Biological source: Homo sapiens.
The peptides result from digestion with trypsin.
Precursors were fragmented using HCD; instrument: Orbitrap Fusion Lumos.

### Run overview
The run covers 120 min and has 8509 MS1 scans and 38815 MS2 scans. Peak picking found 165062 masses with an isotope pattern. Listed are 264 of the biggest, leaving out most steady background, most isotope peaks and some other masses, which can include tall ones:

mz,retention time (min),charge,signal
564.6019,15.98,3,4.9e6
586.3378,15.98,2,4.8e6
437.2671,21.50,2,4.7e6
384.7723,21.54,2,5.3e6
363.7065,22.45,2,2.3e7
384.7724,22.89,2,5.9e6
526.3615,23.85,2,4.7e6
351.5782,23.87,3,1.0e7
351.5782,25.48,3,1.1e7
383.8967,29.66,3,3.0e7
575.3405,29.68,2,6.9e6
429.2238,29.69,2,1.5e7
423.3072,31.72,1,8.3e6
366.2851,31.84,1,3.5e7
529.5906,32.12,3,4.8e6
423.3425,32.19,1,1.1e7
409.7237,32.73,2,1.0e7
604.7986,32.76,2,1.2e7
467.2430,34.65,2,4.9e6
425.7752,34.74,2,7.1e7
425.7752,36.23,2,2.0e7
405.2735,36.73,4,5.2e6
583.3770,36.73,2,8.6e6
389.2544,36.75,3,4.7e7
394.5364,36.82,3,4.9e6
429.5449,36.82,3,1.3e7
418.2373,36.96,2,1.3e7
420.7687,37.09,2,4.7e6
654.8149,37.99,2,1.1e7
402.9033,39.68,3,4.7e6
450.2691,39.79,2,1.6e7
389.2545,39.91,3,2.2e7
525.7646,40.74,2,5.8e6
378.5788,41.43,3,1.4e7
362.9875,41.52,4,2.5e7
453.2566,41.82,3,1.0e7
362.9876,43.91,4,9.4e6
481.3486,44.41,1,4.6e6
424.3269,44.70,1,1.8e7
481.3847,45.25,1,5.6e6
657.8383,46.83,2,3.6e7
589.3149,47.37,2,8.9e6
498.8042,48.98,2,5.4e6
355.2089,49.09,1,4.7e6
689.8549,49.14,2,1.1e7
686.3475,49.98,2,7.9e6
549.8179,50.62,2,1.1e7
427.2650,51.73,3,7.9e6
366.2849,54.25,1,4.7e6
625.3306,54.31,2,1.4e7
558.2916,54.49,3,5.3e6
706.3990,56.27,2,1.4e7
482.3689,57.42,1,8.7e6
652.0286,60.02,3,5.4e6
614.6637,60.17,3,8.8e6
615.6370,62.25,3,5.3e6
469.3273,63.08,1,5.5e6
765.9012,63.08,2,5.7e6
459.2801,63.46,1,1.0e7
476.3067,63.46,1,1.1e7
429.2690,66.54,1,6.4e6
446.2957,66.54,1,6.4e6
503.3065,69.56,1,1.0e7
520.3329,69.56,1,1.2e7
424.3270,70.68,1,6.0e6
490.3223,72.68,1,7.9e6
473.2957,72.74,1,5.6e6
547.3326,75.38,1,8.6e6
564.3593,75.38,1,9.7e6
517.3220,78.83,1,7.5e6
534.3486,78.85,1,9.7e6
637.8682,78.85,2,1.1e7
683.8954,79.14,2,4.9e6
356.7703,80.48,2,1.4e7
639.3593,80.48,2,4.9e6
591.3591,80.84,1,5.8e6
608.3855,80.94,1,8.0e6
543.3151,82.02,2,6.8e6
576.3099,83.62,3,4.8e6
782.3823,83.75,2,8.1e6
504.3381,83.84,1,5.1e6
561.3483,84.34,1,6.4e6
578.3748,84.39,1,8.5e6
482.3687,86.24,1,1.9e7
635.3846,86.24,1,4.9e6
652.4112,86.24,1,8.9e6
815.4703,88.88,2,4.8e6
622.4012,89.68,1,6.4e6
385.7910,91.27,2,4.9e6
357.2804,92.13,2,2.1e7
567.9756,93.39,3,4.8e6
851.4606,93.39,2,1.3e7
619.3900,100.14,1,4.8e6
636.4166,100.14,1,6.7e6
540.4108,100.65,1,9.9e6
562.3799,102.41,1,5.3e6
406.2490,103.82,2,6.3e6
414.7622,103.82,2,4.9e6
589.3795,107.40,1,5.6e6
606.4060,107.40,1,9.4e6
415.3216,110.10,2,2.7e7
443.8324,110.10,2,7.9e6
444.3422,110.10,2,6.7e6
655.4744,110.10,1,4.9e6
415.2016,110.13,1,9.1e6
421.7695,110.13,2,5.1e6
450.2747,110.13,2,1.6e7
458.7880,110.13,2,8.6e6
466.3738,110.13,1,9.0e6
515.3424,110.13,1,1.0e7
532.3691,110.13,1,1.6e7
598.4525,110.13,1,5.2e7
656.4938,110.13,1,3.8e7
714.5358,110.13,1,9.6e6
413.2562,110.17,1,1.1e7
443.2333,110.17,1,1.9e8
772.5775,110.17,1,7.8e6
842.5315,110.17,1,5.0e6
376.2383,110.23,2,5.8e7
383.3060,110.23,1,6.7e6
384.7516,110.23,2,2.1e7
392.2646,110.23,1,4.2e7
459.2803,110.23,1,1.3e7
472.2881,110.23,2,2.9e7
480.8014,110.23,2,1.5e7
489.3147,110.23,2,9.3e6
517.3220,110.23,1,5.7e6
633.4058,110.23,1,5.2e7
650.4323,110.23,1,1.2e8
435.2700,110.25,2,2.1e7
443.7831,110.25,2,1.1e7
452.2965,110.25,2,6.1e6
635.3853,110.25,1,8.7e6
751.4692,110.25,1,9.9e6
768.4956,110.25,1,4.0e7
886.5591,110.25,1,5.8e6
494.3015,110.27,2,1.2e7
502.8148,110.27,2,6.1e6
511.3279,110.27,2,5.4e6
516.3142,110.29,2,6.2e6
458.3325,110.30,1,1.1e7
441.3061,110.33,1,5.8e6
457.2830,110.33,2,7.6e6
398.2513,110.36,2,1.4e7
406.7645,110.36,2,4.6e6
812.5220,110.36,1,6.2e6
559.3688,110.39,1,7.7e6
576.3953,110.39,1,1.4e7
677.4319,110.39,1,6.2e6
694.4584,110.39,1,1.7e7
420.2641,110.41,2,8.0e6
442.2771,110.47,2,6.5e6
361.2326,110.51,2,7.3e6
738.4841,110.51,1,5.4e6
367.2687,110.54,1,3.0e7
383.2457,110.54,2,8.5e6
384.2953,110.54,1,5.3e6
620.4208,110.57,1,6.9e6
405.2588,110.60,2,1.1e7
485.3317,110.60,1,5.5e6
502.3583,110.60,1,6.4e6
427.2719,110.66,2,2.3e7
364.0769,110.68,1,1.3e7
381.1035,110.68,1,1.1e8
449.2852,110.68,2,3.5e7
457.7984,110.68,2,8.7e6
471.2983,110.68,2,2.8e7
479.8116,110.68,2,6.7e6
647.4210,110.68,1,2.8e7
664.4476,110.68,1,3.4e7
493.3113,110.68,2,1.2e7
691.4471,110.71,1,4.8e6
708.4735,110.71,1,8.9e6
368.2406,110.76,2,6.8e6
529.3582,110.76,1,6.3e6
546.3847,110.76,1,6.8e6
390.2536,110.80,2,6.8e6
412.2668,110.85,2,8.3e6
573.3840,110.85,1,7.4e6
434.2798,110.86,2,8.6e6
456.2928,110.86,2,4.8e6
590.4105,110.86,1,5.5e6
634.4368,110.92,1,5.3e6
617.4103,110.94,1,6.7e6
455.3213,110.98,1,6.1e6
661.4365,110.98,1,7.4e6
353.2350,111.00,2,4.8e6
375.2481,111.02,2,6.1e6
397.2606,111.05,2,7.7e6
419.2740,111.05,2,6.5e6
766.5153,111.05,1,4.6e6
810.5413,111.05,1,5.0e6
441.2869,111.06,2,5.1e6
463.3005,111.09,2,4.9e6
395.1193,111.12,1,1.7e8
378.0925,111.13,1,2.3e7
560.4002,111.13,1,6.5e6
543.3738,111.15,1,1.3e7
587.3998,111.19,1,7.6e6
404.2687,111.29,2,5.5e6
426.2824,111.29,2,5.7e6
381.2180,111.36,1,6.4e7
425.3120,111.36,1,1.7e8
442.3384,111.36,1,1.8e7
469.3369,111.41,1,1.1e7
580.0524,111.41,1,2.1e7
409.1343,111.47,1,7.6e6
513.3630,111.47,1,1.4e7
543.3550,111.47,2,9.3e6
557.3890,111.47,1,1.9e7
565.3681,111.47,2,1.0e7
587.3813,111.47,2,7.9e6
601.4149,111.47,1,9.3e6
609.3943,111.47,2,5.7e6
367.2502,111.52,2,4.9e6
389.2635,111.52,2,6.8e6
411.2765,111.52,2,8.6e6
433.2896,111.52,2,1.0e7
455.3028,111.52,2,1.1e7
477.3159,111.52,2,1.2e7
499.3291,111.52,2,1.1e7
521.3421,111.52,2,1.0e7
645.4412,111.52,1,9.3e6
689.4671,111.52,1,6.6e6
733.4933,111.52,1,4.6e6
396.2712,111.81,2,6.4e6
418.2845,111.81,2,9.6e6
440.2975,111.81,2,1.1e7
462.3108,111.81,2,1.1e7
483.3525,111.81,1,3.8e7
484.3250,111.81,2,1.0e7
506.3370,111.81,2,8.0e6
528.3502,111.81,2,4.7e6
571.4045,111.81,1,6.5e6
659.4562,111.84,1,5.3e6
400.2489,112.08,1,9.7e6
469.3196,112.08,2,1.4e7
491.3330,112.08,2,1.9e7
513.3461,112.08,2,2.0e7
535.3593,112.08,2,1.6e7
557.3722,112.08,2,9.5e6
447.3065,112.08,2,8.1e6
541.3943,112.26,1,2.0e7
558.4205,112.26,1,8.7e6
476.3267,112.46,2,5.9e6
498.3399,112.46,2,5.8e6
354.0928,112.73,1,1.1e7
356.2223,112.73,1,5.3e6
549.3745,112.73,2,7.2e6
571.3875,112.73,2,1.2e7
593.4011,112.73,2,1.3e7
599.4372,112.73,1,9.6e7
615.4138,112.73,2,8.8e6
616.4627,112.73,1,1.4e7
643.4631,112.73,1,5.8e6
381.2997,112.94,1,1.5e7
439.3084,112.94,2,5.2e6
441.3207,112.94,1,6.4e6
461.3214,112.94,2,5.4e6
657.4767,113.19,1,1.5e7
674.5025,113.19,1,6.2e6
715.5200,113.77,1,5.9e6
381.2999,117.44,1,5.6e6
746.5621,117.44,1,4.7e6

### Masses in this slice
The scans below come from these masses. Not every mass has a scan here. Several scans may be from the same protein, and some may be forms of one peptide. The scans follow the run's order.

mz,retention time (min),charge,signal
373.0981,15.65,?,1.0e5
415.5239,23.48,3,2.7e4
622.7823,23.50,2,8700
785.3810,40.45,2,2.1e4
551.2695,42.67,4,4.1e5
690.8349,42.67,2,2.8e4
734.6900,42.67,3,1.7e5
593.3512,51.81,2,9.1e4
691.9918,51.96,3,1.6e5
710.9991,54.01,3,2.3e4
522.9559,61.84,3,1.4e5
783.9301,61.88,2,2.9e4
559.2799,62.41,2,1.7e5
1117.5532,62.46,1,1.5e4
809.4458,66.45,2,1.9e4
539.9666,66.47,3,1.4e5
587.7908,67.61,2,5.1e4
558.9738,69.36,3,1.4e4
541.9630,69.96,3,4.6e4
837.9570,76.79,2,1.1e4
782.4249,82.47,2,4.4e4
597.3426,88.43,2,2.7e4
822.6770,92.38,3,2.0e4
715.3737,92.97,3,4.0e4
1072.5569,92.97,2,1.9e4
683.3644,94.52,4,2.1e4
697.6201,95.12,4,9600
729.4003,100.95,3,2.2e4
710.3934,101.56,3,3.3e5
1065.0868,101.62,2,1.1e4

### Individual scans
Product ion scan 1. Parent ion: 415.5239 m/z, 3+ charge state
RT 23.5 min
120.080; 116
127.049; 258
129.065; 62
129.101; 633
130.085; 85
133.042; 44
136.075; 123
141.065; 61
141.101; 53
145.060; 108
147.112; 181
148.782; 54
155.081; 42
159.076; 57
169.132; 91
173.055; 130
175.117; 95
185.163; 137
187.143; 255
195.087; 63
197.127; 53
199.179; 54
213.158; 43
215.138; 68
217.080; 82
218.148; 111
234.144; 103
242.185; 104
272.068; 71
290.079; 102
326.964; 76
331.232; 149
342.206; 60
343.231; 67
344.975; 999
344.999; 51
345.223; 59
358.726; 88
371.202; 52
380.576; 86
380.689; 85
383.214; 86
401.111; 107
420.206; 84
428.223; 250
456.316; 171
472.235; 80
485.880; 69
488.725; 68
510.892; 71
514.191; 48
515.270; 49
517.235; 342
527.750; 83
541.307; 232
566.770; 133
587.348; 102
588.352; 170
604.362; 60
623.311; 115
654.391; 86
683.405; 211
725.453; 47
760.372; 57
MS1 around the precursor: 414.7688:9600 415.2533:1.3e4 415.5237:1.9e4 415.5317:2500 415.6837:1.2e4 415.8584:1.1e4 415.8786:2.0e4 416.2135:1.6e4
Potential peptides:
- GDEC(+57.02)ELLGHSK (confidence 99%)
From: Elongation factor Tu, mitochondrial (TUFM, P49411)
Explained peaks: y(1)-H2O = 129.101, y(1)-NH3 = 130.085, imm. C(cam) = 133.042, a(2) = 145.060, y(1) = 147.112, b(2) = 173.055, y(2) = 234.144, y(3) = 371.202, y(7)-H2O^2 = 383.214, y(4) = 428.223, y(8)^2 = 472.235, y(9)-H2O^2 = 527.750, y(5) = 541.307, y(6) = 654.391

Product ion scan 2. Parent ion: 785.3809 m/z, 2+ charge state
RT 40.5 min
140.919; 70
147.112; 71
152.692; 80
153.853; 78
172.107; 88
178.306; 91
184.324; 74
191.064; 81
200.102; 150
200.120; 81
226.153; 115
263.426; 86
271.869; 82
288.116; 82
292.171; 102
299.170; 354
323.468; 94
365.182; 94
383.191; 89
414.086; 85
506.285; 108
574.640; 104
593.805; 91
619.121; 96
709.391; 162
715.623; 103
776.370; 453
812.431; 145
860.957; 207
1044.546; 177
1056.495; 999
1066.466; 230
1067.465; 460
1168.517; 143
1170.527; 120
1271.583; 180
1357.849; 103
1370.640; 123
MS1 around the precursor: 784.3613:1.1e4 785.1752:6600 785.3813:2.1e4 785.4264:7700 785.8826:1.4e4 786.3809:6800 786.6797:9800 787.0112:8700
Potential peptides: unknown

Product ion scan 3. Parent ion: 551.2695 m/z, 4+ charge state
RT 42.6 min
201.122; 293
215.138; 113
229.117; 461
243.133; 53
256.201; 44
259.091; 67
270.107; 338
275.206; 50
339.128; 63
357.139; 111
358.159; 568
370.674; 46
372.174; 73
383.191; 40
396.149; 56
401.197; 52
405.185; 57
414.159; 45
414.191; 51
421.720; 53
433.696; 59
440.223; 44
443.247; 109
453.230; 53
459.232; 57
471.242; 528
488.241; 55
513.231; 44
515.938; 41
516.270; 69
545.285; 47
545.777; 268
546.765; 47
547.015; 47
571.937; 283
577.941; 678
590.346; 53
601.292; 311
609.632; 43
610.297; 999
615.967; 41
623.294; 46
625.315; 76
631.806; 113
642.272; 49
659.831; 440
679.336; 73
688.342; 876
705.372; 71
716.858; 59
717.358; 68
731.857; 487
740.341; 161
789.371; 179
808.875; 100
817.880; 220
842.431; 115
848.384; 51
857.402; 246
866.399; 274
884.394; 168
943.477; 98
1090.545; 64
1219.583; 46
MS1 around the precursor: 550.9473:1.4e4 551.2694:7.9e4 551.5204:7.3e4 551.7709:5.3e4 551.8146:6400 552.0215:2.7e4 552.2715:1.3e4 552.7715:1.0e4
Potential peptides:
- VEELPGDSGVEFTHDESVKK (confidence 99%)
From: F-box only protein 2 (FBXO2, Q9UK22)
Explained peaks: a(2) = 201.122, EL-CO internal = 215.138, b(2) = 229.117, EL internal = 243.133, EE internal = 259.091, PGD internal = 270.107, y(2) = 275.206, PGDS internal = 357.139, b(3) = 358.159, EEL internal = 372.174, LPGD internal = 383.191, PGDSG internal = 414.159, y(7)^2 = 421.720, y(11)^3 = 440.223, a(4) = 443.247, b(4)-H2O = 453.230, y(12)^3 = 459.232, b(4) = 471.242, y(13)^3 = 488.241, PGDSGV internal = 513.231, y(9)^2 = 545.777, precursor-H2O^4 = 546.765, precursor-NH3^4 = 547.015, y(16)^3 = 577.941, y(5) = 590.346, y(10)-H2O^2 = 601.292, y(10)^2 = 610.297, b(6) = 625.315, y(11)^2 = 659.831, y(12)-H2O^2 = 679.336, y(12)^2 = 688.342, y(6) = 705.372, y(13)^2 = 731.857, b(7) = 740.341, y(14)^2 = 789.371, y(15)-H2O^2 = 808.875, y(15)^2 = 817.880, y(7) = 842.431, y(16)-H2O^2 = 857.402, y(16)^2 = 866.399, b(9) = 884.394, y(8) = 943.477, y(9) = 1090.545, y(10) = 1219.583

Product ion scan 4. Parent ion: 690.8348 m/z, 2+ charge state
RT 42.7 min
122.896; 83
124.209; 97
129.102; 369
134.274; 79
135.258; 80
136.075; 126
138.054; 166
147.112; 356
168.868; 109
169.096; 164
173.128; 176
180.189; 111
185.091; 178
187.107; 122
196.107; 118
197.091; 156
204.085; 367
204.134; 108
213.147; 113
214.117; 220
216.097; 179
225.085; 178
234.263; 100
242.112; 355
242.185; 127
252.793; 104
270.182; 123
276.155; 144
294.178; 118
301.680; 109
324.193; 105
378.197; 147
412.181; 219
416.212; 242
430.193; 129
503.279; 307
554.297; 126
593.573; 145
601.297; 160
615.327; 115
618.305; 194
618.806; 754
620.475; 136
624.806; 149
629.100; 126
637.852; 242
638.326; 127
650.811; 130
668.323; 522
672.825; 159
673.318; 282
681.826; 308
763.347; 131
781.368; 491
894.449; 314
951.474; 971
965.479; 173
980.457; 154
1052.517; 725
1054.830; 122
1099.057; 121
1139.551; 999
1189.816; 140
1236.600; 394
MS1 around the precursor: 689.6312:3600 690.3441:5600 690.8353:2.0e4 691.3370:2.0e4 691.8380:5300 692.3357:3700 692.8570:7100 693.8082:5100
Potential peptides:
- (+57.02)-SPSTGLYDNLEK (confidence 80%)
- something else (confidence 20%)
From: NAD-dependent protein deacetylase sirtuin-2 (SIRT2, Q8IXJ6), if the peptide is right
Explained peaks: y(1)-H2O = 129.102, imm. Y = 136.075, y(1) = 147.112, PS internal = 185.091, a(2) = 214.117, b(2) = 242.112, y(2) = 276.155, b(4)-H2O = 412.181, b(4) = 430.193, y(4) = 503.279, y(5) = 618.305, y(11)^2 = 618.806, precursor-H2O^2 = 681.826, b(7) = 763.347, y(6) = 781.368, y(7) = 894.449, y(8) = 951.474, y(9) = 1052.517, y(10) = 1139.551, y(11) = 1236.600

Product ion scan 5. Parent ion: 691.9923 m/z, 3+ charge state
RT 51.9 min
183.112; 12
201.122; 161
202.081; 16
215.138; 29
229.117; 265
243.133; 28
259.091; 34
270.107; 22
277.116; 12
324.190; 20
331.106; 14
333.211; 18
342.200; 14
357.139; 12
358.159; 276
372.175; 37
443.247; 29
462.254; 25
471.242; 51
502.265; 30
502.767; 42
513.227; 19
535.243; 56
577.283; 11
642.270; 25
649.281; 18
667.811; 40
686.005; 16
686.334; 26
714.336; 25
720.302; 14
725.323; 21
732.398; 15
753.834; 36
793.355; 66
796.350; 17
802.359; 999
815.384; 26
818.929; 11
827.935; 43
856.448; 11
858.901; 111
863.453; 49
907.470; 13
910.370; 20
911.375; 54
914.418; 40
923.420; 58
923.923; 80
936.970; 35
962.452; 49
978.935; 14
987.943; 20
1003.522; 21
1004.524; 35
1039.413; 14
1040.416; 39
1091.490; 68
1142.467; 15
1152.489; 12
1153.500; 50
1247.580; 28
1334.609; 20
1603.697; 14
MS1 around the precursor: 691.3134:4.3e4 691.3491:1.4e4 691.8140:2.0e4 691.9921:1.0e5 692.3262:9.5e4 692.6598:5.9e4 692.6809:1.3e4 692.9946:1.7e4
Against scan 3, the neutral mass is about 128.09 Da lighter. Shared peaks include scan 3's b(2), b(3) and b(4). Moved by the same mass: scan 3's y(5) to 462.254 (y(4) here), y(6) to 577.283 (y(5) here), y(7) to 714.336 (y(6) here), y(8) to 815.384 (y(7) here), y(9) to 962.452 (y(8) here).
Potential peptides:
- VEELPGDSGVEFTHDESVK (confidence 99%)
From: F-box only protein 2 (FBXO2, Q9UK22)
Explained peaks: a(2) = 201.122, EL-CO internal = 215.138, b(2) = 229.117, EL internal = 243.133, EE internal = 259.091, PGD internal = 270.107, EF internal = 277.116, y(3) = 333.211, PGDS internal = 357.139, b(3) = 358.159, EEL internal = 372.175, a(4) = 443.247, y(4) = 462.254, b(4) = 471.242, PGDSGV internal = 513.227, y(5) = 577.283, y(12)^2 = 667.811, y(6) = 714.336, y(13)^2 = 725.323, y(14)^2 = 753.834, y(15)-H2O^2 = 793.355, y(15)^2 = 802.359, y(7) = 815.384, y(16)^2 = 858.901, y(17)-H2O^2 = 914.418, y(17)^2 = 923.420, y(17)^2 13C = 923.923, y(8) = 962.452, y(18)-H2O^2 = 978.935, y(18)^2 = 987.943, y(9) = 1091.490, y(11) = 1247.580, y(12) = 1334.609

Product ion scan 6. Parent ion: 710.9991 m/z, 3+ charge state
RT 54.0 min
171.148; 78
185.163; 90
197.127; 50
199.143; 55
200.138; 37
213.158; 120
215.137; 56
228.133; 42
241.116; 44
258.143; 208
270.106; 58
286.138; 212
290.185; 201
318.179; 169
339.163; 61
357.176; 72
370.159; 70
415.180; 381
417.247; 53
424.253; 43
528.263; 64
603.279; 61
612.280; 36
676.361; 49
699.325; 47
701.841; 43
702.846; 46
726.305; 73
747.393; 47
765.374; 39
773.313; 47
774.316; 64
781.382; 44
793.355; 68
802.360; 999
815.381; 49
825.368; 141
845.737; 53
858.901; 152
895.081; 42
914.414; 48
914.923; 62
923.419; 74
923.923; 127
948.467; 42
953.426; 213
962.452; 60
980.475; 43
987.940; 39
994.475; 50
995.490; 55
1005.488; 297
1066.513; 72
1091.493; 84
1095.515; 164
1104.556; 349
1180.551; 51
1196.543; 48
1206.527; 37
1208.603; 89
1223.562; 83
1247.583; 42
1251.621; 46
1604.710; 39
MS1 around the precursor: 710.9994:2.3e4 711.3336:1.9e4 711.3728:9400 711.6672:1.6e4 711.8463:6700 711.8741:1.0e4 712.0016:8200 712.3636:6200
Potential peptides:
- (+57.02)-VEELPGDSGVEFTHDESVK (confidence 40%)
- something else (confidence 60%)
From: F-box only protein 2 (FBXO2, Q9UK22), if the peptide is right
Explained peaks: a(2) = 258.143, PGD internal = 270.106, b(2) = 286.138, b(3) = 415.180, b(4) = 528.263, y(15)-H2O^2 = 793.355, y(15)^2 = 802.360, y(7) = 815.381, y(16)^2 = 858.901, y(17)-H2O^2 = 914.414, y(17)-H2O^2 13C = 914.923, y(17)^2 = 923.419, y(17)^2 13C = 923.923, y(8) = 962.452, y(18)^2 = 987.940, y(9) = 1091.493, y(11) = 1247.583

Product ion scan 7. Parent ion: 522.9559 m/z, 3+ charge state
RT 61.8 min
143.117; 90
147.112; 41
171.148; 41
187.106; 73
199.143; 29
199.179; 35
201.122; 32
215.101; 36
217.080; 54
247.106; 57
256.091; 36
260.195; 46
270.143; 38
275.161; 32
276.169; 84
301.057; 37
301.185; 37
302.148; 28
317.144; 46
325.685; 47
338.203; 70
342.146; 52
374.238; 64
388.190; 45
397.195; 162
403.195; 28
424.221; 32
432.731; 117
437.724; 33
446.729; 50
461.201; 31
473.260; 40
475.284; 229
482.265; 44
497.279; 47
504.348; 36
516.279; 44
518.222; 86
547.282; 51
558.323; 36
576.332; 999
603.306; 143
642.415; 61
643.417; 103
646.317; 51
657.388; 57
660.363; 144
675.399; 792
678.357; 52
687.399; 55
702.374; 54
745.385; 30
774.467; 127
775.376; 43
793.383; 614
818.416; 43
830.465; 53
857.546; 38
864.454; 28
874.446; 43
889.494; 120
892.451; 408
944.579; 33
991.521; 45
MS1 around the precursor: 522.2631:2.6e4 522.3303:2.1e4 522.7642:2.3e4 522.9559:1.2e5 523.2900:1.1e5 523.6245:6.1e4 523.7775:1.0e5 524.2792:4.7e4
Potential peptides:
- FKGPFTDVVTTNLK (confidence 99%)
From: Vesicle-associated membrane protein-associated protein A (VAPA, Q9P0L0)
Explained peaks: y(1) = 147.112, VV-CO internal = 171.148, DV-CO internal = 187.106, VV internal = 199.143, VT internal = 201.122, DV internal = 215.101, TD internal = 217.080, y(2) = 260.195, b(2) = 276.169, GPF internal = 302.148, TTN internal = 317.144, y(6)^2 = 338.203, y(3) = 374.238, b(7)-H2O^2 = 388.190, b(7)^2 = 397.195, GPFT internal = 403.195, b(8)-H2O^2 = 437.724, b(8)^2 = 446.729, PFTD internal = 461.201, y(4) = 475.284, y(5)-H2O = 558.323, y(5) = 576.332, y(6)-H2O = 657.388, y(6) = 675.399, b(6) = 678.357, y(7) = 774.467, b(7)-H2O = 775.376, b(7) = 793.383, a(8) = 864.454, b(8)-H2O = 874.446, y(8) = 889.494, b(8) = 892.451, b(9) = 991.521

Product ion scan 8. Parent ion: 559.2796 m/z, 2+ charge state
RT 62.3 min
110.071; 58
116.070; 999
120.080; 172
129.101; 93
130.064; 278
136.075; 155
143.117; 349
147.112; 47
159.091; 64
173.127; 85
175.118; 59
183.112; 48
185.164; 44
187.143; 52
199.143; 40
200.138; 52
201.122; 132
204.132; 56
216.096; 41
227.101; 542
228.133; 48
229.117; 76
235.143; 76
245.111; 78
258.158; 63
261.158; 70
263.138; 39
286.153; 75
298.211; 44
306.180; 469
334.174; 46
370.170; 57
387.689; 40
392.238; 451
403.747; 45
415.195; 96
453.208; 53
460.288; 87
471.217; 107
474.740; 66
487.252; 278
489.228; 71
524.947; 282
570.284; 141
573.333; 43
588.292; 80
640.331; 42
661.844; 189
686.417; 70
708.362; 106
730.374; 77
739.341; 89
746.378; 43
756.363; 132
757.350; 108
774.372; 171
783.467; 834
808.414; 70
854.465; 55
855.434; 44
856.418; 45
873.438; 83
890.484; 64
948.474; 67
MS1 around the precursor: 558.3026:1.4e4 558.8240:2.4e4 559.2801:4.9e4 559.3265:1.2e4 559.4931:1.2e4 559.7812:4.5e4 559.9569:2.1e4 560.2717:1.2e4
Potential peptides:
- VTNSSVWVEP (confidence 99%)
From: F-box only protein 2 (FBXO2, Q9UK22)
Explained peaks: y(1) = 116.070, imm. W = 159.091, a(2) = 173.127, b(2)-H2O = 183.112, b(2) = 201.122, y(2)-H2O = 227.101, y(2) = 245.111, WVE internal = 415.195, b(5)-H2O = 471.217, b(5) = 489.228, b(6)-H2O = 570.284, b(6) = 588.292, a(7) = 746.378, b(7)-H2O = 756.363, b(7)-NH3 = 757.350, b(7) = 774.372, b(8)-H2O = 855.434, b(8)-NH3 = 856.418, b(8) = 873.438

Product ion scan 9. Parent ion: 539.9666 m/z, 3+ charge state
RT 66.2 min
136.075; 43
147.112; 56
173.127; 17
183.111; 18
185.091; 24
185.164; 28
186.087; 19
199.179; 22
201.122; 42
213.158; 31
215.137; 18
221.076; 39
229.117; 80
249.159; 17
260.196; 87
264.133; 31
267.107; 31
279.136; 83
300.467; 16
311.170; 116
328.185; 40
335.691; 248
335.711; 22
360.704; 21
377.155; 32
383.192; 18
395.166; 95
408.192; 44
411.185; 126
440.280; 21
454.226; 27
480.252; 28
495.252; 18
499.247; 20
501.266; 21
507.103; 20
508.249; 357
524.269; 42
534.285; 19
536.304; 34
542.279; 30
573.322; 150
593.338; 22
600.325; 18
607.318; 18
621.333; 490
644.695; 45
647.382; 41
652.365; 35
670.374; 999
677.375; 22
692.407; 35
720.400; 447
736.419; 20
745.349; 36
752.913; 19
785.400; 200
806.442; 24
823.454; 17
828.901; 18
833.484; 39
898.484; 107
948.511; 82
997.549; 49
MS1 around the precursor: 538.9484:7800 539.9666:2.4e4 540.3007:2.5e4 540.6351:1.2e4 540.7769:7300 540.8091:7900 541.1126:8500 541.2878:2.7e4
Potential peptides:
- HEQILVLDPPTDLK (confidence 99%)
From: Vesicle-associated membrane protein-associated protein A (VAPA, Q9P0L0)
Explained peaks: y(1) = 147.112, LV-CO internal = 185.164, LD-CO internal = 201.122, LV internal = 213.158, LD internal = 229.117, y(2) = 260.196, b(2) = 267.107, b(5)^2 = 311.170, VLD internal = 328.185, y(6)^2 = 335.691, b(6)^2 = 360.704, b(3)-H2O = 377.155, b(3) = 395.166, DPPT internal = 411.185, a(4) = 480.252, b(4) = 508.249, PPTDL internal = 524.269, precursor-NH3^3 = 534.285, y(5) = 573.322, a(5) = 593.338, b(5) = 621.333, y(6)-H2O = 652.365, y(6) = 670.374, a(6) = 692.407, b(6) = 720.400, y(7) = 785.400, b(7) = 833.484, y(8) = 898.484, b(8) = 948.511, y(9) = 997.549

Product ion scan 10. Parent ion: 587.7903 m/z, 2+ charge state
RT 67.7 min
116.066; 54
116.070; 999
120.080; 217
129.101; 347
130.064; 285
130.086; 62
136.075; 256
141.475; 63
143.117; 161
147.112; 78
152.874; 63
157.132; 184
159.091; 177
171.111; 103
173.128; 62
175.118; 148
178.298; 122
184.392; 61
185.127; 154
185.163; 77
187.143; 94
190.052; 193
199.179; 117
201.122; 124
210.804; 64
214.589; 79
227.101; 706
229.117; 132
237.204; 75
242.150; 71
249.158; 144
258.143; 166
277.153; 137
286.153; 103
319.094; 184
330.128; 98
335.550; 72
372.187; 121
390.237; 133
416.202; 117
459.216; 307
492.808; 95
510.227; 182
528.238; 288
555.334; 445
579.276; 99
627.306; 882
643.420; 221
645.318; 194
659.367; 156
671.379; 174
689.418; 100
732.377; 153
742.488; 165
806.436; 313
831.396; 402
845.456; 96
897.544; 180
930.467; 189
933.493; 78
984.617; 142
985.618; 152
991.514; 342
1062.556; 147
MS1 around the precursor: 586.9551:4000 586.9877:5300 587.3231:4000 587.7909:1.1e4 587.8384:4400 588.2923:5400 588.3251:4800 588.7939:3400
Relative to scan 8, the neutral mass is about 57.02 Da heavier. Shared peaks include that scan's y(1). Shifted by that mass: scan 8's b(2) to 258.143, b(6) to 645.318, b(7) to 831.396, b(8) to 930.467.
Potential peptides:
- (+57.02)-VTNSSVWVEP (confidence 75%)
- something else (confidence 25%)
From: F-box only protein 2 (FBXO2, Q9UK22), if the peptide is right
Explained peaks: y(1) = 116.070, a(1) = 129.101, imm. W = 159.091, VE-CO internal = 201.122, y(2)-H2O = 227.101, VE internal = 229.117, b(2) = 258.143, VW internal = 286.153, b(3) = 372.187, b(4) = 459.216, b(5)-H2O = 528.238, precursor-NH3^2 = 579.276, b(6)-H2O = 627.306, b(6) = 645.318, b(7) = 831.396, b(8) = 930.467

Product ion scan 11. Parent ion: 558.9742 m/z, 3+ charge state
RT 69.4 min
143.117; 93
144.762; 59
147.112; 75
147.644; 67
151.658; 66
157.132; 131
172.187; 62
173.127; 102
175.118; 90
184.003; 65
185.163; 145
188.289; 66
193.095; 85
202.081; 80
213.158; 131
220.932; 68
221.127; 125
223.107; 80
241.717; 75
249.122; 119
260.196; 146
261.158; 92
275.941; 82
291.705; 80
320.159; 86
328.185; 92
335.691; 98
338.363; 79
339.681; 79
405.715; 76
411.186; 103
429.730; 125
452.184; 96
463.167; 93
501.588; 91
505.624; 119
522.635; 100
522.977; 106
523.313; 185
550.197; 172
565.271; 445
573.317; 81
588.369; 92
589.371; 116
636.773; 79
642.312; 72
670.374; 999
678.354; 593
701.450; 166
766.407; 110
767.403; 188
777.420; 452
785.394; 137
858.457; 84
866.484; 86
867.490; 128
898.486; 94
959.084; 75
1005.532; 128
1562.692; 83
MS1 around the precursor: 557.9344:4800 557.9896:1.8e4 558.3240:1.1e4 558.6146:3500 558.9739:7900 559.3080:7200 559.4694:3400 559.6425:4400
Potential peptides:
- (+57.02)-HEQILVLDPPTDLK (confidence 45%)
- H(+57.02)EQILVLDPPTDLK (confidence 20%)
- HE(+57.02)QILVLDPPTDLK (confidence 5%)
- something else (confidence 30%)
Positional isomers that this scan does not fully resolve.
From: Vesicle-associated membrane protein-associated protein A (VAPA, Q9P0L0), if the peptide is right
Explained peaks (top candidate): y(1) = 147.112, LV-CO internal = 185.163, LV internal = 213.158, y(2) = 260.196, VLD internal = 328.185, y(6)^2 = 335.691, b(5)^2 = 339.681, DPPT internal = 411.186, b(3) = 452.184, b(4) = 565.271, y(5) = 573.317, y(6) = 670.374, b(5) = 678.354, b(6) = 777.420, y(7) = 785.394, y(8) = 898.486, b(8) = 1005.532

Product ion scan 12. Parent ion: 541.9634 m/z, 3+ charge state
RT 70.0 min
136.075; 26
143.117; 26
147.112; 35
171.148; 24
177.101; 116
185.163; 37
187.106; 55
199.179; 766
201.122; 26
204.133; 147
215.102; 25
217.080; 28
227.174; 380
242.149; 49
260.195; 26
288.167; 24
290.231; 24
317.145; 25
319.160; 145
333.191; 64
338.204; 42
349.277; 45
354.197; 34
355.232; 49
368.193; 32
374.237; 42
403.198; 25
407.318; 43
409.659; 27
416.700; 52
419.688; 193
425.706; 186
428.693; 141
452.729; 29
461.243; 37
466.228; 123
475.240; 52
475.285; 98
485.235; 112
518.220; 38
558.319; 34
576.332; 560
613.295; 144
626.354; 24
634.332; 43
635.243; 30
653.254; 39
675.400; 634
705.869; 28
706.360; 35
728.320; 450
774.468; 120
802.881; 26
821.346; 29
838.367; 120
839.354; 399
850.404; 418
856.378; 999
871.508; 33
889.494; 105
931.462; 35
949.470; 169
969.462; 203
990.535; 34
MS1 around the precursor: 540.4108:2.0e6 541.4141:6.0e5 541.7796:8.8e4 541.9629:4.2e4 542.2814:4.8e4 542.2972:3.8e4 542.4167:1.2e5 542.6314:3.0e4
Potential peptides:
- (+57.02)-FKGPFTDVVTTNLK (confidence 50%)
- FK(+57.02)GPFTDVVTTNLK (confidence 15%)
- something else (confidence 35%)
Positional isomers that this scan does not fully resolve.
From: Vesicle-associated membrane protein-associated protein A (VAPA, Q9P0L0), if the peptide is right
Explained peaks (top candidate): y(1) = 147.112, a(1) = 177.101, y(2) = 260.195, TTN internal = 317.145, b(2) = 333.191, y(6)^2 = 338.204, b(6)^2 = 368.193, y(3) = 374.237, GPFT internal = 403.198, b(7)-H2O^2 = 416.700, b(7)^2 = 425.706, b(8)^2 = 475.240, y(4) = 475.285, y(5)-H2O = 558.319, y(5) = 576.332, b(5) = 634.332, y(6) = 675.400, y(7) = 774.468, b(7) = 850.404, y(8) = 889.494, b(8)-H2O = 931.462, b(8) = 949.470, y(9) = 990.535

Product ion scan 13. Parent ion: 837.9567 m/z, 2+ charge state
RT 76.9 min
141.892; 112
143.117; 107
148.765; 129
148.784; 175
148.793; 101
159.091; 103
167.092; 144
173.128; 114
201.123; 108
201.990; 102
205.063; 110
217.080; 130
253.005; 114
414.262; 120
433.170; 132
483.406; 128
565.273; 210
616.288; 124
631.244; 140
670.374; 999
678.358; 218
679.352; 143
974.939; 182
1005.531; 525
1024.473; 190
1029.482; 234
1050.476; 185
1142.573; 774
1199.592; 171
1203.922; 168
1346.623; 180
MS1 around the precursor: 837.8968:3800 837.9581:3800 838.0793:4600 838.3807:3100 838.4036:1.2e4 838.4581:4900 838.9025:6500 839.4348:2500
Potential peptides:
- (+57.02)-HEQILVLDPPTDLK (confidence 25%)
- H(+57.02)EQILVLDPPTDLK (confidence 10%)
- something else (confidence 65%)
Positional isomers that this scan does not fully resolve.
From: Vesicle-associated membrane protein-associated protein A (VAPA, Q9P0L0), if the peptide is right
Explained peaks (top candidate): a(1) = 167.092, b(4) = 565.273, y(6) = 670.374, b(5) = 678.358, b(8) = 1005.531

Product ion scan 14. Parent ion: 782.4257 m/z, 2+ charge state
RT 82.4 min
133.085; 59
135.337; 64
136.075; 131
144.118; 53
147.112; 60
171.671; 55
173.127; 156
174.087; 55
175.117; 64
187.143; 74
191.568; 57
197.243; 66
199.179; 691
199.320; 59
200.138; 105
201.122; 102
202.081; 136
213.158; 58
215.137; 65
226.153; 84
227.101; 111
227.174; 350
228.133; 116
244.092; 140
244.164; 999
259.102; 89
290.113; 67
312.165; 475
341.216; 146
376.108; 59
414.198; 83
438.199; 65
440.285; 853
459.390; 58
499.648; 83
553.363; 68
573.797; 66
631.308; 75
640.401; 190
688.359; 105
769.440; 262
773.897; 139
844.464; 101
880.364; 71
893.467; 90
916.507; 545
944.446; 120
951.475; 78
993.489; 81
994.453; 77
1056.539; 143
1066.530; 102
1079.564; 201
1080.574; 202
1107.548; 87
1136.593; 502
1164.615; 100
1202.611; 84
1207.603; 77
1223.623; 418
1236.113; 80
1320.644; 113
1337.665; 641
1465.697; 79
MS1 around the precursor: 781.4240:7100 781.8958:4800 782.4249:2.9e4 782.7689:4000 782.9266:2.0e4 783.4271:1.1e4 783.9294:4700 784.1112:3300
Potential peptides:
- LLNSGYFESIPVPK (confidence 99%)
From: Caprin-2 (CAPRIN2, Q6IMN6)
Explained peaks: imm. Y = 136.075, y(1) = 147.112, SI-CO internal = 173.127, NS-CO internal = 174.087, a(2) = 199.179, LN-CO internal = 200.138, SI internal = 201.122, NS internal = 202.081, y(2)-H2O = 226.153, b(2) = 227.174, LN internal = 228.133, y(2) = 244.164, NSG internal = 259.102, b(3) = 341.216, y(4) = 440.285, y(5) = 553.363, b(6)-NH3 = 631.308, y(6) = 640.401, y(7) = 769.440, y(8) = 916.507, b(9)-NH3 = 994.453, y(9) = 1079.564, y(9) 13C = 1080.574, y(10) = 1136.593, y(11) = 1223.623, y(12)-NH3 = 1320.644, y(12) = 1337.665

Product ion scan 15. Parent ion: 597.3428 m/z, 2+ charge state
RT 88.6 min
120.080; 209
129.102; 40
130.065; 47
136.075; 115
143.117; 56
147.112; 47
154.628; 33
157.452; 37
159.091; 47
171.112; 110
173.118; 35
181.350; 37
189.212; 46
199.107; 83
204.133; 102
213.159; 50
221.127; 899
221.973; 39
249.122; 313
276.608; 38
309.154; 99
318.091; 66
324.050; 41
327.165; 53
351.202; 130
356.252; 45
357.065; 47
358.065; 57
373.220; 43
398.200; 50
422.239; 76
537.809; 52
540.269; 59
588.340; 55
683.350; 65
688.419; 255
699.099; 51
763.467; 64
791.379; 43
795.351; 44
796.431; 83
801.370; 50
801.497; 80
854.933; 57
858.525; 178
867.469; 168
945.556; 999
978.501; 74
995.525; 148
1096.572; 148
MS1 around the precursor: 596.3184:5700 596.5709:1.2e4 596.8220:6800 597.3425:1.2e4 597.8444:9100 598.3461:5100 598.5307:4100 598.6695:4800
Potential peptides:
- TFSGLSLDLLK (confidence 99%)
From: Caprin-2 (CAPRIN2, Q6IMN6)
Explained peaks: imm. F = 120.080, y(1)-H2O = 129.102, GL-CO internal = 143.117, y(1) = 147.112, GL internal = 171.112, a(2) = 221.127, b(2) = 249.122, y(3)-NH3 = 356.252, y(10)-H2O^2 = 537.809, precursor-H2O^2 = 588.340, y(6) = 688.419, y(7) = 801.497, y(8) = 858.525, y(9) = 945.556

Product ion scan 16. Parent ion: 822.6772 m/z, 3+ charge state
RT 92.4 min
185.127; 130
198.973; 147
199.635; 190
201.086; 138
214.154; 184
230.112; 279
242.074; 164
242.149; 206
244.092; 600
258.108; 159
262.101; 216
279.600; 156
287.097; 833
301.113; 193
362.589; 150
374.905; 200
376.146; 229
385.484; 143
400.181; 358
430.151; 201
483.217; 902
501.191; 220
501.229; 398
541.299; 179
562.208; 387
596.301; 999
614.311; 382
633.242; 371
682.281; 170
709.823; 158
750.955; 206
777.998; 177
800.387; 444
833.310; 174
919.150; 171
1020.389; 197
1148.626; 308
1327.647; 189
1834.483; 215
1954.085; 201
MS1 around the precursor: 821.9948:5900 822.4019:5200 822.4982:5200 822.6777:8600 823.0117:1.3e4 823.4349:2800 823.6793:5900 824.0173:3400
Potential peptides:
- (+57.02)-DNLTLWTSDTQGDEAEAGEGGEN (confidence 40%)
- something else (confidence 60%)
From: 14-3-3 protein zeta/delta (YWHAZ, P63104), if the peptide is right
Explained peaks: EA internal = 201.086, TQ internal = 230.112, y(2)-H2O = 244.092, EAG internal = 258.108, y(2) = 262.101, b(2) = 287.097, y(3)-H2O = 301.113, y(4) = 376.146, b(3) = 400.181, QGDE internal = 430.151, b(4)-H2O = 483.217, b(4) = 501.229, y(6) = 562.208, b(5)-H2O = 596.301, b(5) = 614.311, y(7) = 633.242, b(6) = 800.387, y(9) = 833.310

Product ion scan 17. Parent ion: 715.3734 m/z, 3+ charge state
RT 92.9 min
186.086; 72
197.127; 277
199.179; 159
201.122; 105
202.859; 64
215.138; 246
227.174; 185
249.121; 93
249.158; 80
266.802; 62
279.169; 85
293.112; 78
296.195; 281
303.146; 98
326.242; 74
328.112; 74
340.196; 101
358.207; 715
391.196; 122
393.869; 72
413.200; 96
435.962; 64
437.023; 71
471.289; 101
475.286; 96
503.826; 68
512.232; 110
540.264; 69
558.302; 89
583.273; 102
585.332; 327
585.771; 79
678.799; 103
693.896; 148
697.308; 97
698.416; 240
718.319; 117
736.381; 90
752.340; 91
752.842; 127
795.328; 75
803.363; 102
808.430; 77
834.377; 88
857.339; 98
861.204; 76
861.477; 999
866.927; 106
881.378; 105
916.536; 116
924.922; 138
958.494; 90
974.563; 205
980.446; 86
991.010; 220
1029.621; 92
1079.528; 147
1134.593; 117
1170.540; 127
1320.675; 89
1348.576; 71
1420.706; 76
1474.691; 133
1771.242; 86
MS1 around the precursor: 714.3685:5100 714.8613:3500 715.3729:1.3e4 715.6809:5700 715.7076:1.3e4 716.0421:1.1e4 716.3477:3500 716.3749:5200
Potential peptides:
- LTVPDDIAANC(+57.02)IYLNIPNK (confidence 90%)
From: N(G),N(G)-dimethylarginine dimethylaminohydrolase 1 (DDAH1, O94760)
Explained peaks: AN internal = 186.086, b(2)-H2O = 197.127, TV internal = 201.122, b(2) = 215.138, b(3)-H2O = 296.195, PDD internal = 328.112, y(3)-H2O = 340.196, y(3) = 358.207, YLN internal = 391.196, TVPD internal = 413.200, y(4) = 471.289, PDDIA internal = 512.232, PDDIAA internal = 583.273, y(5) = 585.332, y(6) = 698.416, b(7)-H2O = 736.381, y(7) = 861.477, y(8) = 974.563, y(9) = 1134.593, b(11) = 1170.540

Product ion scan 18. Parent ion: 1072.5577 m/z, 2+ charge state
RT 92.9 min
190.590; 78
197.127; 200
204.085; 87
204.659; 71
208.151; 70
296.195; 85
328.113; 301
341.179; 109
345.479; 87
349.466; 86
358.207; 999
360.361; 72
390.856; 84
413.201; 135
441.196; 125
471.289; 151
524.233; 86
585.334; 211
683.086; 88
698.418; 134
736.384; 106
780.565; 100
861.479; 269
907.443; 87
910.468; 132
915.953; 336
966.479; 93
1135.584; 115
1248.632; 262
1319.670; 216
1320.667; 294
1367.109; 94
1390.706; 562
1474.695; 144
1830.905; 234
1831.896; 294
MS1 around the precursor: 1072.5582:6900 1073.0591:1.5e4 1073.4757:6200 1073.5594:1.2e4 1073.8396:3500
The same neutral mass as scan 17, in a different charge state and at about the same time. Recurring here: scan 17's y(3), y(4), y(5), y(6) and y(7).
Potential peptides:
- LTVPDDIAANC(+57.02)IYLNIPNK (confidence 99%)
From: N(G),N(G)-dimethylarginine dimethylaminohydrolase 1 (DDAH1, O94760)
Explained peaks: b(2)-H2O = 197.127, b(3)-H2O = 296.195, PDD internal = 328.113, y(3)-NH3 = 341.179, y(3) = 358.207, TVPD internal = 413.201, PDDI internal = 441.196, y(4) = 471.289, y(5) = 585.334, y(6) = 698.418, b(7)-H2O = 736.384, y(7) = 861.479, y(16)-NH3^2 = 907.443, y(16)^2 = 915.953, y(10) = 1248.632, y(11) = 1319.670, y(11) 13C = 1320.667, y(12) = 1390.706, y(16) = 1830.905, y(16) 13C = 1831.896

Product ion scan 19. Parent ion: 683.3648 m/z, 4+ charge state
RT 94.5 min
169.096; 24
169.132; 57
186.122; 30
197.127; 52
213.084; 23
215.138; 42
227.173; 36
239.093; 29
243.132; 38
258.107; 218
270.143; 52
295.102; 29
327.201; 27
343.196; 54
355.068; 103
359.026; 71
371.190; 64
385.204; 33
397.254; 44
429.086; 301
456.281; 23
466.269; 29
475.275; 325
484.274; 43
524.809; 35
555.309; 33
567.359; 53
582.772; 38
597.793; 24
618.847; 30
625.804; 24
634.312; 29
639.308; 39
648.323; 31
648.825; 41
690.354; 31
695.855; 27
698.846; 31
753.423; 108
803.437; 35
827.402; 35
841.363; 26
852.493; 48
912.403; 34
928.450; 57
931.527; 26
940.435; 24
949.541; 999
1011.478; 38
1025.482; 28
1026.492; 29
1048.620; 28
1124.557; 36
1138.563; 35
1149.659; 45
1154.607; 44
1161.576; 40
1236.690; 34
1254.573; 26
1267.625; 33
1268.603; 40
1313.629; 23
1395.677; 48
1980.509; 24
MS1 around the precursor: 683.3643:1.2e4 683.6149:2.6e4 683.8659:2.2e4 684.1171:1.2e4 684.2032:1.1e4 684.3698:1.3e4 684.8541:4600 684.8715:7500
Potential peptides:
- GAEILADTFKDYAVSTVPVADGLHLK (confidence 99%)
From: N(G),N(G)-dimethylarginine dimethylaminohydrolase 1 (DDAH1, O94760)
Explained peaks: VP-CO internal = 169.132, VP internal = 197.127, EI-CO internal = 215.138, IL internal = 227.173, EI internal = 243.132, b(3) = 258.107, a(4) = 343.196, b(4) = 371.190, STVP internal = 385.204, y(3) = 397.254, a(5) = 456.281, b(5)-H2O = 466.269, y(9)^2 = 475.275, b(5) = 484.274, y(10)^2 = 524.809, b(6) = 555.309, y(5) = 567.359, y(12)^2 = 618.847, y(7) = 753.423, y(8) = 852.493, y(9)-H2O = 931.527, y(9) = 949.541, y(10) = 1048.620, y(11) = 1149.659, b(11) = 1161.576, y(12) = 1236.690, b(13) = 1395.677

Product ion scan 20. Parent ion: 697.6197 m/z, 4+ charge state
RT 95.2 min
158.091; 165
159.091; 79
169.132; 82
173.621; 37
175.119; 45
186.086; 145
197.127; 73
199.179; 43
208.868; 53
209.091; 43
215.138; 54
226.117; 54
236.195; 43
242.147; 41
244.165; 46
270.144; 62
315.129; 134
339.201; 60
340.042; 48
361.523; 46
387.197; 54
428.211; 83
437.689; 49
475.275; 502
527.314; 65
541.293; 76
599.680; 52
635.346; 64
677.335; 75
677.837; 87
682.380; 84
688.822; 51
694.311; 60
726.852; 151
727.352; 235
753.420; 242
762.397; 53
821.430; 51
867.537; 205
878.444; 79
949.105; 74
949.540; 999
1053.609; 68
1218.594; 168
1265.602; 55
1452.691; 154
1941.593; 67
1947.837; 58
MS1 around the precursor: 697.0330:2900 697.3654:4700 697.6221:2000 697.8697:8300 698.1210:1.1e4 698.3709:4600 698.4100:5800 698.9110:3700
Potential peptides:
- (+57.02)-GAEILADTFKDYAVSTVPVADGLHLK (confidence 40%)
- something else (confidence 60%)
From: N(G),N(G)-dimethylarginine dimethylaminohydrolase 1 (DDAH1, O94760), if the peptide is right
Explained peaks: a(2) = 158.091, VP-CO internal = 169.132, b(2) = 186.086, VP internal = 197.127, b(3) = 315.129, b(4) = 428.211, y(9)^2 = 475.275, b(5) = 541.293, y(6) = 682.380, b(13)^2 = 726.852, b(7) = 727.352, y(7) = 753.420, y(9) = 949.540, b(11) = 1218.594, b(13) = 1452.691

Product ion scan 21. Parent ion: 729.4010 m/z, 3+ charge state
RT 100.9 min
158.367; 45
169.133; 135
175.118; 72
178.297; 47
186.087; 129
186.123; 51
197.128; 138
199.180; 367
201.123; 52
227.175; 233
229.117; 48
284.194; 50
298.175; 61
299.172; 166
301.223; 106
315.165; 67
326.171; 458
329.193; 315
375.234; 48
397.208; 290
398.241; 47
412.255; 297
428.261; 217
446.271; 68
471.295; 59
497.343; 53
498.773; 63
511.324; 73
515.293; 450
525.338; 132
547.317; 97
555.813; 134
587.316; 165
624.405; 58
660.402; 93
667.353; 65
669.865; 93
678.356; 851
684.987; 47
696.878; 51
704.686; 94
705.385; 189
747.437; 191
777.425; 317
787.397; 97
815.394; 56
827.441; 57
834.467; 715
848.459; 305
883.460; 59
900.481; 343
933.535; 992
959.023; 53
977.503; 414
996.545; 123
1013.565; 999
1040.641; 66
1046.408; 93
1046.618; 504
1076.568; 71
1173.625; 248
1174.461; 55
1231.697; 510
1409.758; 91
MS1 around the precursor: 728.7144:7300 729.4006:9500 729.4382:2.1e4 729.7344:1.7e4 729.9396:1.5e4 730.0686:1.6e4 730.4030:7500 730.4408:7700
Potential peptides:
- DLEK(+57.02)PFLLPVEAVYSVPGR (confidence 40%)
- DLE(+57.02)KPFLLPVEAVYSVPGR (confidence 30%)
- something else (confidence 30%)
Positional isomers that this scan does not fully resolve.
From: Elongation factor Tu, mitochondrial (TUFM, P49411), if the peptide is right
Explained peaks (top candidate): PV-CO internal = 169.133, y(1) = 175.118, PV internal = 197.128, LL-CO internal = 199.180, a(2) = 201.123, LL internal = 227.175, b(2) = 229.117, EK(+57.02) internal = 315.165, PVE internal = 326.171, y(3) = 329.193, PVEA internal = 397.208, y(4) = 428.261, PFLL internal = 471.295, b(8)-NH3^2 = 498.773, y(5) = 515.293, b(9)^2 = 555.813, y(11)^2 = 587.316, b(11)^2 = 669.865, y(6) = 678.356, b(12)-NH3^2 = 696.878, b(12)^2 = 705.385, y(7) = 777.425, b(6) = 787.397, b(14)-H2O^2 = 827.441, y(8) = 848.459, b(7)-NH3 = 883.460, b(7) = 900.481, y(9) = 977.503, b(8)-NH3 = 996.545, b(8) = 1013.565, y(10) = 1076.568, y(11) = 1173.625, b(12) = 1409.758

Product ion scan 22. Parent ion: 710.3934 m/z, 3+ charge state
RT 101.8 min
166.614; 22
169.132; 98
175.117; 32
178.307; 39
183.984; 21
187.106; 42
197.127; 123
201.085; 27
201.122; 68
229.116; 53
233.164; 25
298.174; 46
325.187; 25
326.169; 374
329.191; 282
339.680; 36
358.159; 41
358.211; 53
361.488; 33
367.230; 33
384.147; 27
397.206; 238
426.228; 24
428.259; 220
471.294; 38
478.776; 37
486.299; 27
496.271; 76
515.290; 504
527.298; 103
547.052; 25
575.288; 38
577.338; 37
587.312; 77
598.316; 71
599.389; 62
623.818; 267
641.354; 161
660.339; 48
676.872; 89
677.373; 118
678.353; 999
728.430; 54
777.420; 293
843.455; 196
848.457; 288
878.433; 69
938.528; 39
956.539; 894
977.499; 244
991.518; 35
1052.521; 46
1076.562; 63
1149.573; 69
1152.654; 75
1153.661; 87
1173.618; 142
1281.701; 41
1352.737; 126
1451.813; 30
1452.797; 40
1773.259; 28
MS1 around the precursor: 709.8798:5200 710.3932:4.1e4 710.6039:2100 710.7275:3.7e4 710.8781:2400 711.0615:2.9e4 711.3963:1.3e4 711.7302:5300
Potential peptides:
- DLEKPFLLPVEAVYSVPGR (confidence 99%)
From: Elongation factor Tu, mitochondrial (TUFM, P49411)
Explained peaks: PV-CO internal = 169.132, y(1) = 175.117, SV internal = 187.106, PV internal = 197.127, EA internal = 201.085, a(2) = 201.122, b(2) = 229.116, PVE internal = 326.169, y(3) = 329.191, y(6)^2 = 339.680, b(3) = 358.159, PFL internal = 358.211, PVEA internal = 397.206, y(4) = 428.259, PFLL internal = 471.294, b(8)^2 = 478.776, PVEAV internal = 496.271, y(5) = 515.290, b(9)^2 = 527.298, y(11)^2 = 587.312, b(11)^2 = 641.354, y(6)-H2O = 660.339, b(12)^2 = 676.872, b(12)^2 13C = 677.373, y(6) = 678.353, y(7) = 777.420, b(7) = 843.455, y(8) = 848.457, b(8)-H2O = 938.528, b(8) = 956.539, y(9) = 977.499, y(10) = 1076.562, b(10) = 1152.654, b(10) 13C = 1153.661, y(11) = 1173.618, b(11) = 1281.701, b(12) = 1352.737, b(13) = 1451.813

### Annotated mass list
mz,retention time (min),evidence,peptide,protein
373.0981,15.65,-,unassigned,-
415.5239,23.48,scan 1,GDEC(+57.02)ELLGHSK,TUFM
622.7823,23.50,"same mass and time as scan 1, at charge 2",GDEC(+57.02)ELLGHSK,TUFM
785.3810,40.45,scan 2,unassigned,-
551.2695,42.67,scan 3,VEELPGDSGVEFTHDESVKK,FBXO2
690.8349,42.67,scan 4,(+57.02)-SPSTGLYDNLEK (uncertain),"SIRT2, if the peptide is right"
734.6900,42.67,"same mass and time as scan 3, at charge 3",VEELPGDSGVEFTHDESVKK,FBXO2
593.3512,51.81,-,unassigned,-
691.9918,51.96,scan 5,VEELPGDSGVEFTHDESVK,FBXO2
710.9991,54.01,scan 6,(+57.02)-VEELPGDSGVEFTHDESVK (only a guess),"FBXO2, if the peptide is right"
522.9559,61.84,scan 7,FKGPFTDVVTTNLK,VAPA
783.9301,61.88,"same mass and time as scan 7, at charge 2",FKGPFTDVVTTNLK,VAPA
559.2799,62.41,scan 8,VTNSSVWVEP,FBXO2
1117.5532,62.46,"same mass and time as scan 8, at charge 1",VTNSSVWVEP,FBXO2
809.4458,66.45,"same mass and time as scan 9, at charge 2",HEQILVLDPPTDLK,VAPA
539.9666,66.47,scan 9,HEQILVLDPPTDLK,VAPA
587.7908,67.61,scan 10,(+57.02)-VTNSSVWVEP (uncertain),"FBXO2, if the peptide is right"
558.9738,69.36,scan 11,(+57.02)-HEQILVLDPPTDLK (only a guess),"VAPA, if the peptide is right"
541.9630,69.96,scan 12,(+57.02)-FKGPFTDVVTTNLK (only a guess),"VAPA, if the peptide is right"
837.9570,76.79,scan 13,(+57.02)-HEQILVLDPPTDLK (only a guess),"VAPA, if the peptide is right"
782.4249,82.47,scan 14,LLNSGYFESIPVPK,CAPRIN2
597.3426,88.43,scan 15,TFSGLSLDLLK,CAPRIN2
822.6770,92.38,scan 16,(+57.02)-DNLTLWTSDTQGDEAEAGEGGEN (only a guess),"YWHAZ, if the peptide is right"
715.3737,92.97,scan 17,LTVPDDIAANC(+57.02)IYLNIPNK,DDAH1
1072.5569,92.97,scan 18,LTVPDDIAANC(+57.02)IYLNIPNK,DDAH1
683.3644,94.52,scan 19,GAEILADTFKDYAVSTVPVADGLHLK,DDAH1
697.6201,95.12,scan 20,(+57.02)-GAEILADTFKDYAVSTVPVADGLHLK (only a guess),"DDAH1, if the peptide is right"
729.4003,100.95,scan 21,DLEK(+57.02)PFLLPVEAVYSVPGR (only a guess),"TUFM, if the peptide is right"
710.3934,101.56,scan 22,DLEKPFLLPVEAVYSVPGR,TUFM
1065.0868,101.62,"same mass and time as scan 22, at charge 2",DLEKPFLLPVEAVYSVPGR,TUFM

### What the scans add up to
- Scans 1 and 22: 2 peptides of Elongation factor Tu, mitochondrial (TUFM, P49411). These scans cover residues 256-274 and 290-300 of its 455 residues. Scan 21 may belong here too.
- Scans 3, 5 and 8: 3 peptides of F-box only protein 2 (FBXO2, Q9UK22). These scans cover residues 148-167 and 287-296 of its 296 residues. Scans 6 and 10 may belong here too.
- Scans 7 and 9: 2 peptides of Vesicle-associated membrane protein-associated protein A (VAPA, Q9P0L0). These scans cover residues 11-38 of its 249 residues. Scans 11, 12 and 13 may belong here too.
- Scans 14 and 15: 2 peptides of Caprin-2 (CAPRIN2, Q6IMN6). These scans cover residues 183-193 and 308-321 of its 1127 residues.
- Scans 17, 18 and 19: 2 peptides of N(G),N(G)-dimethylarginine dimethylaminohydrolase 1 (DDAH1, O94760). These scans cover residues 150-175 and 212-230 of its 285 residues. Scan 20 may belong here too.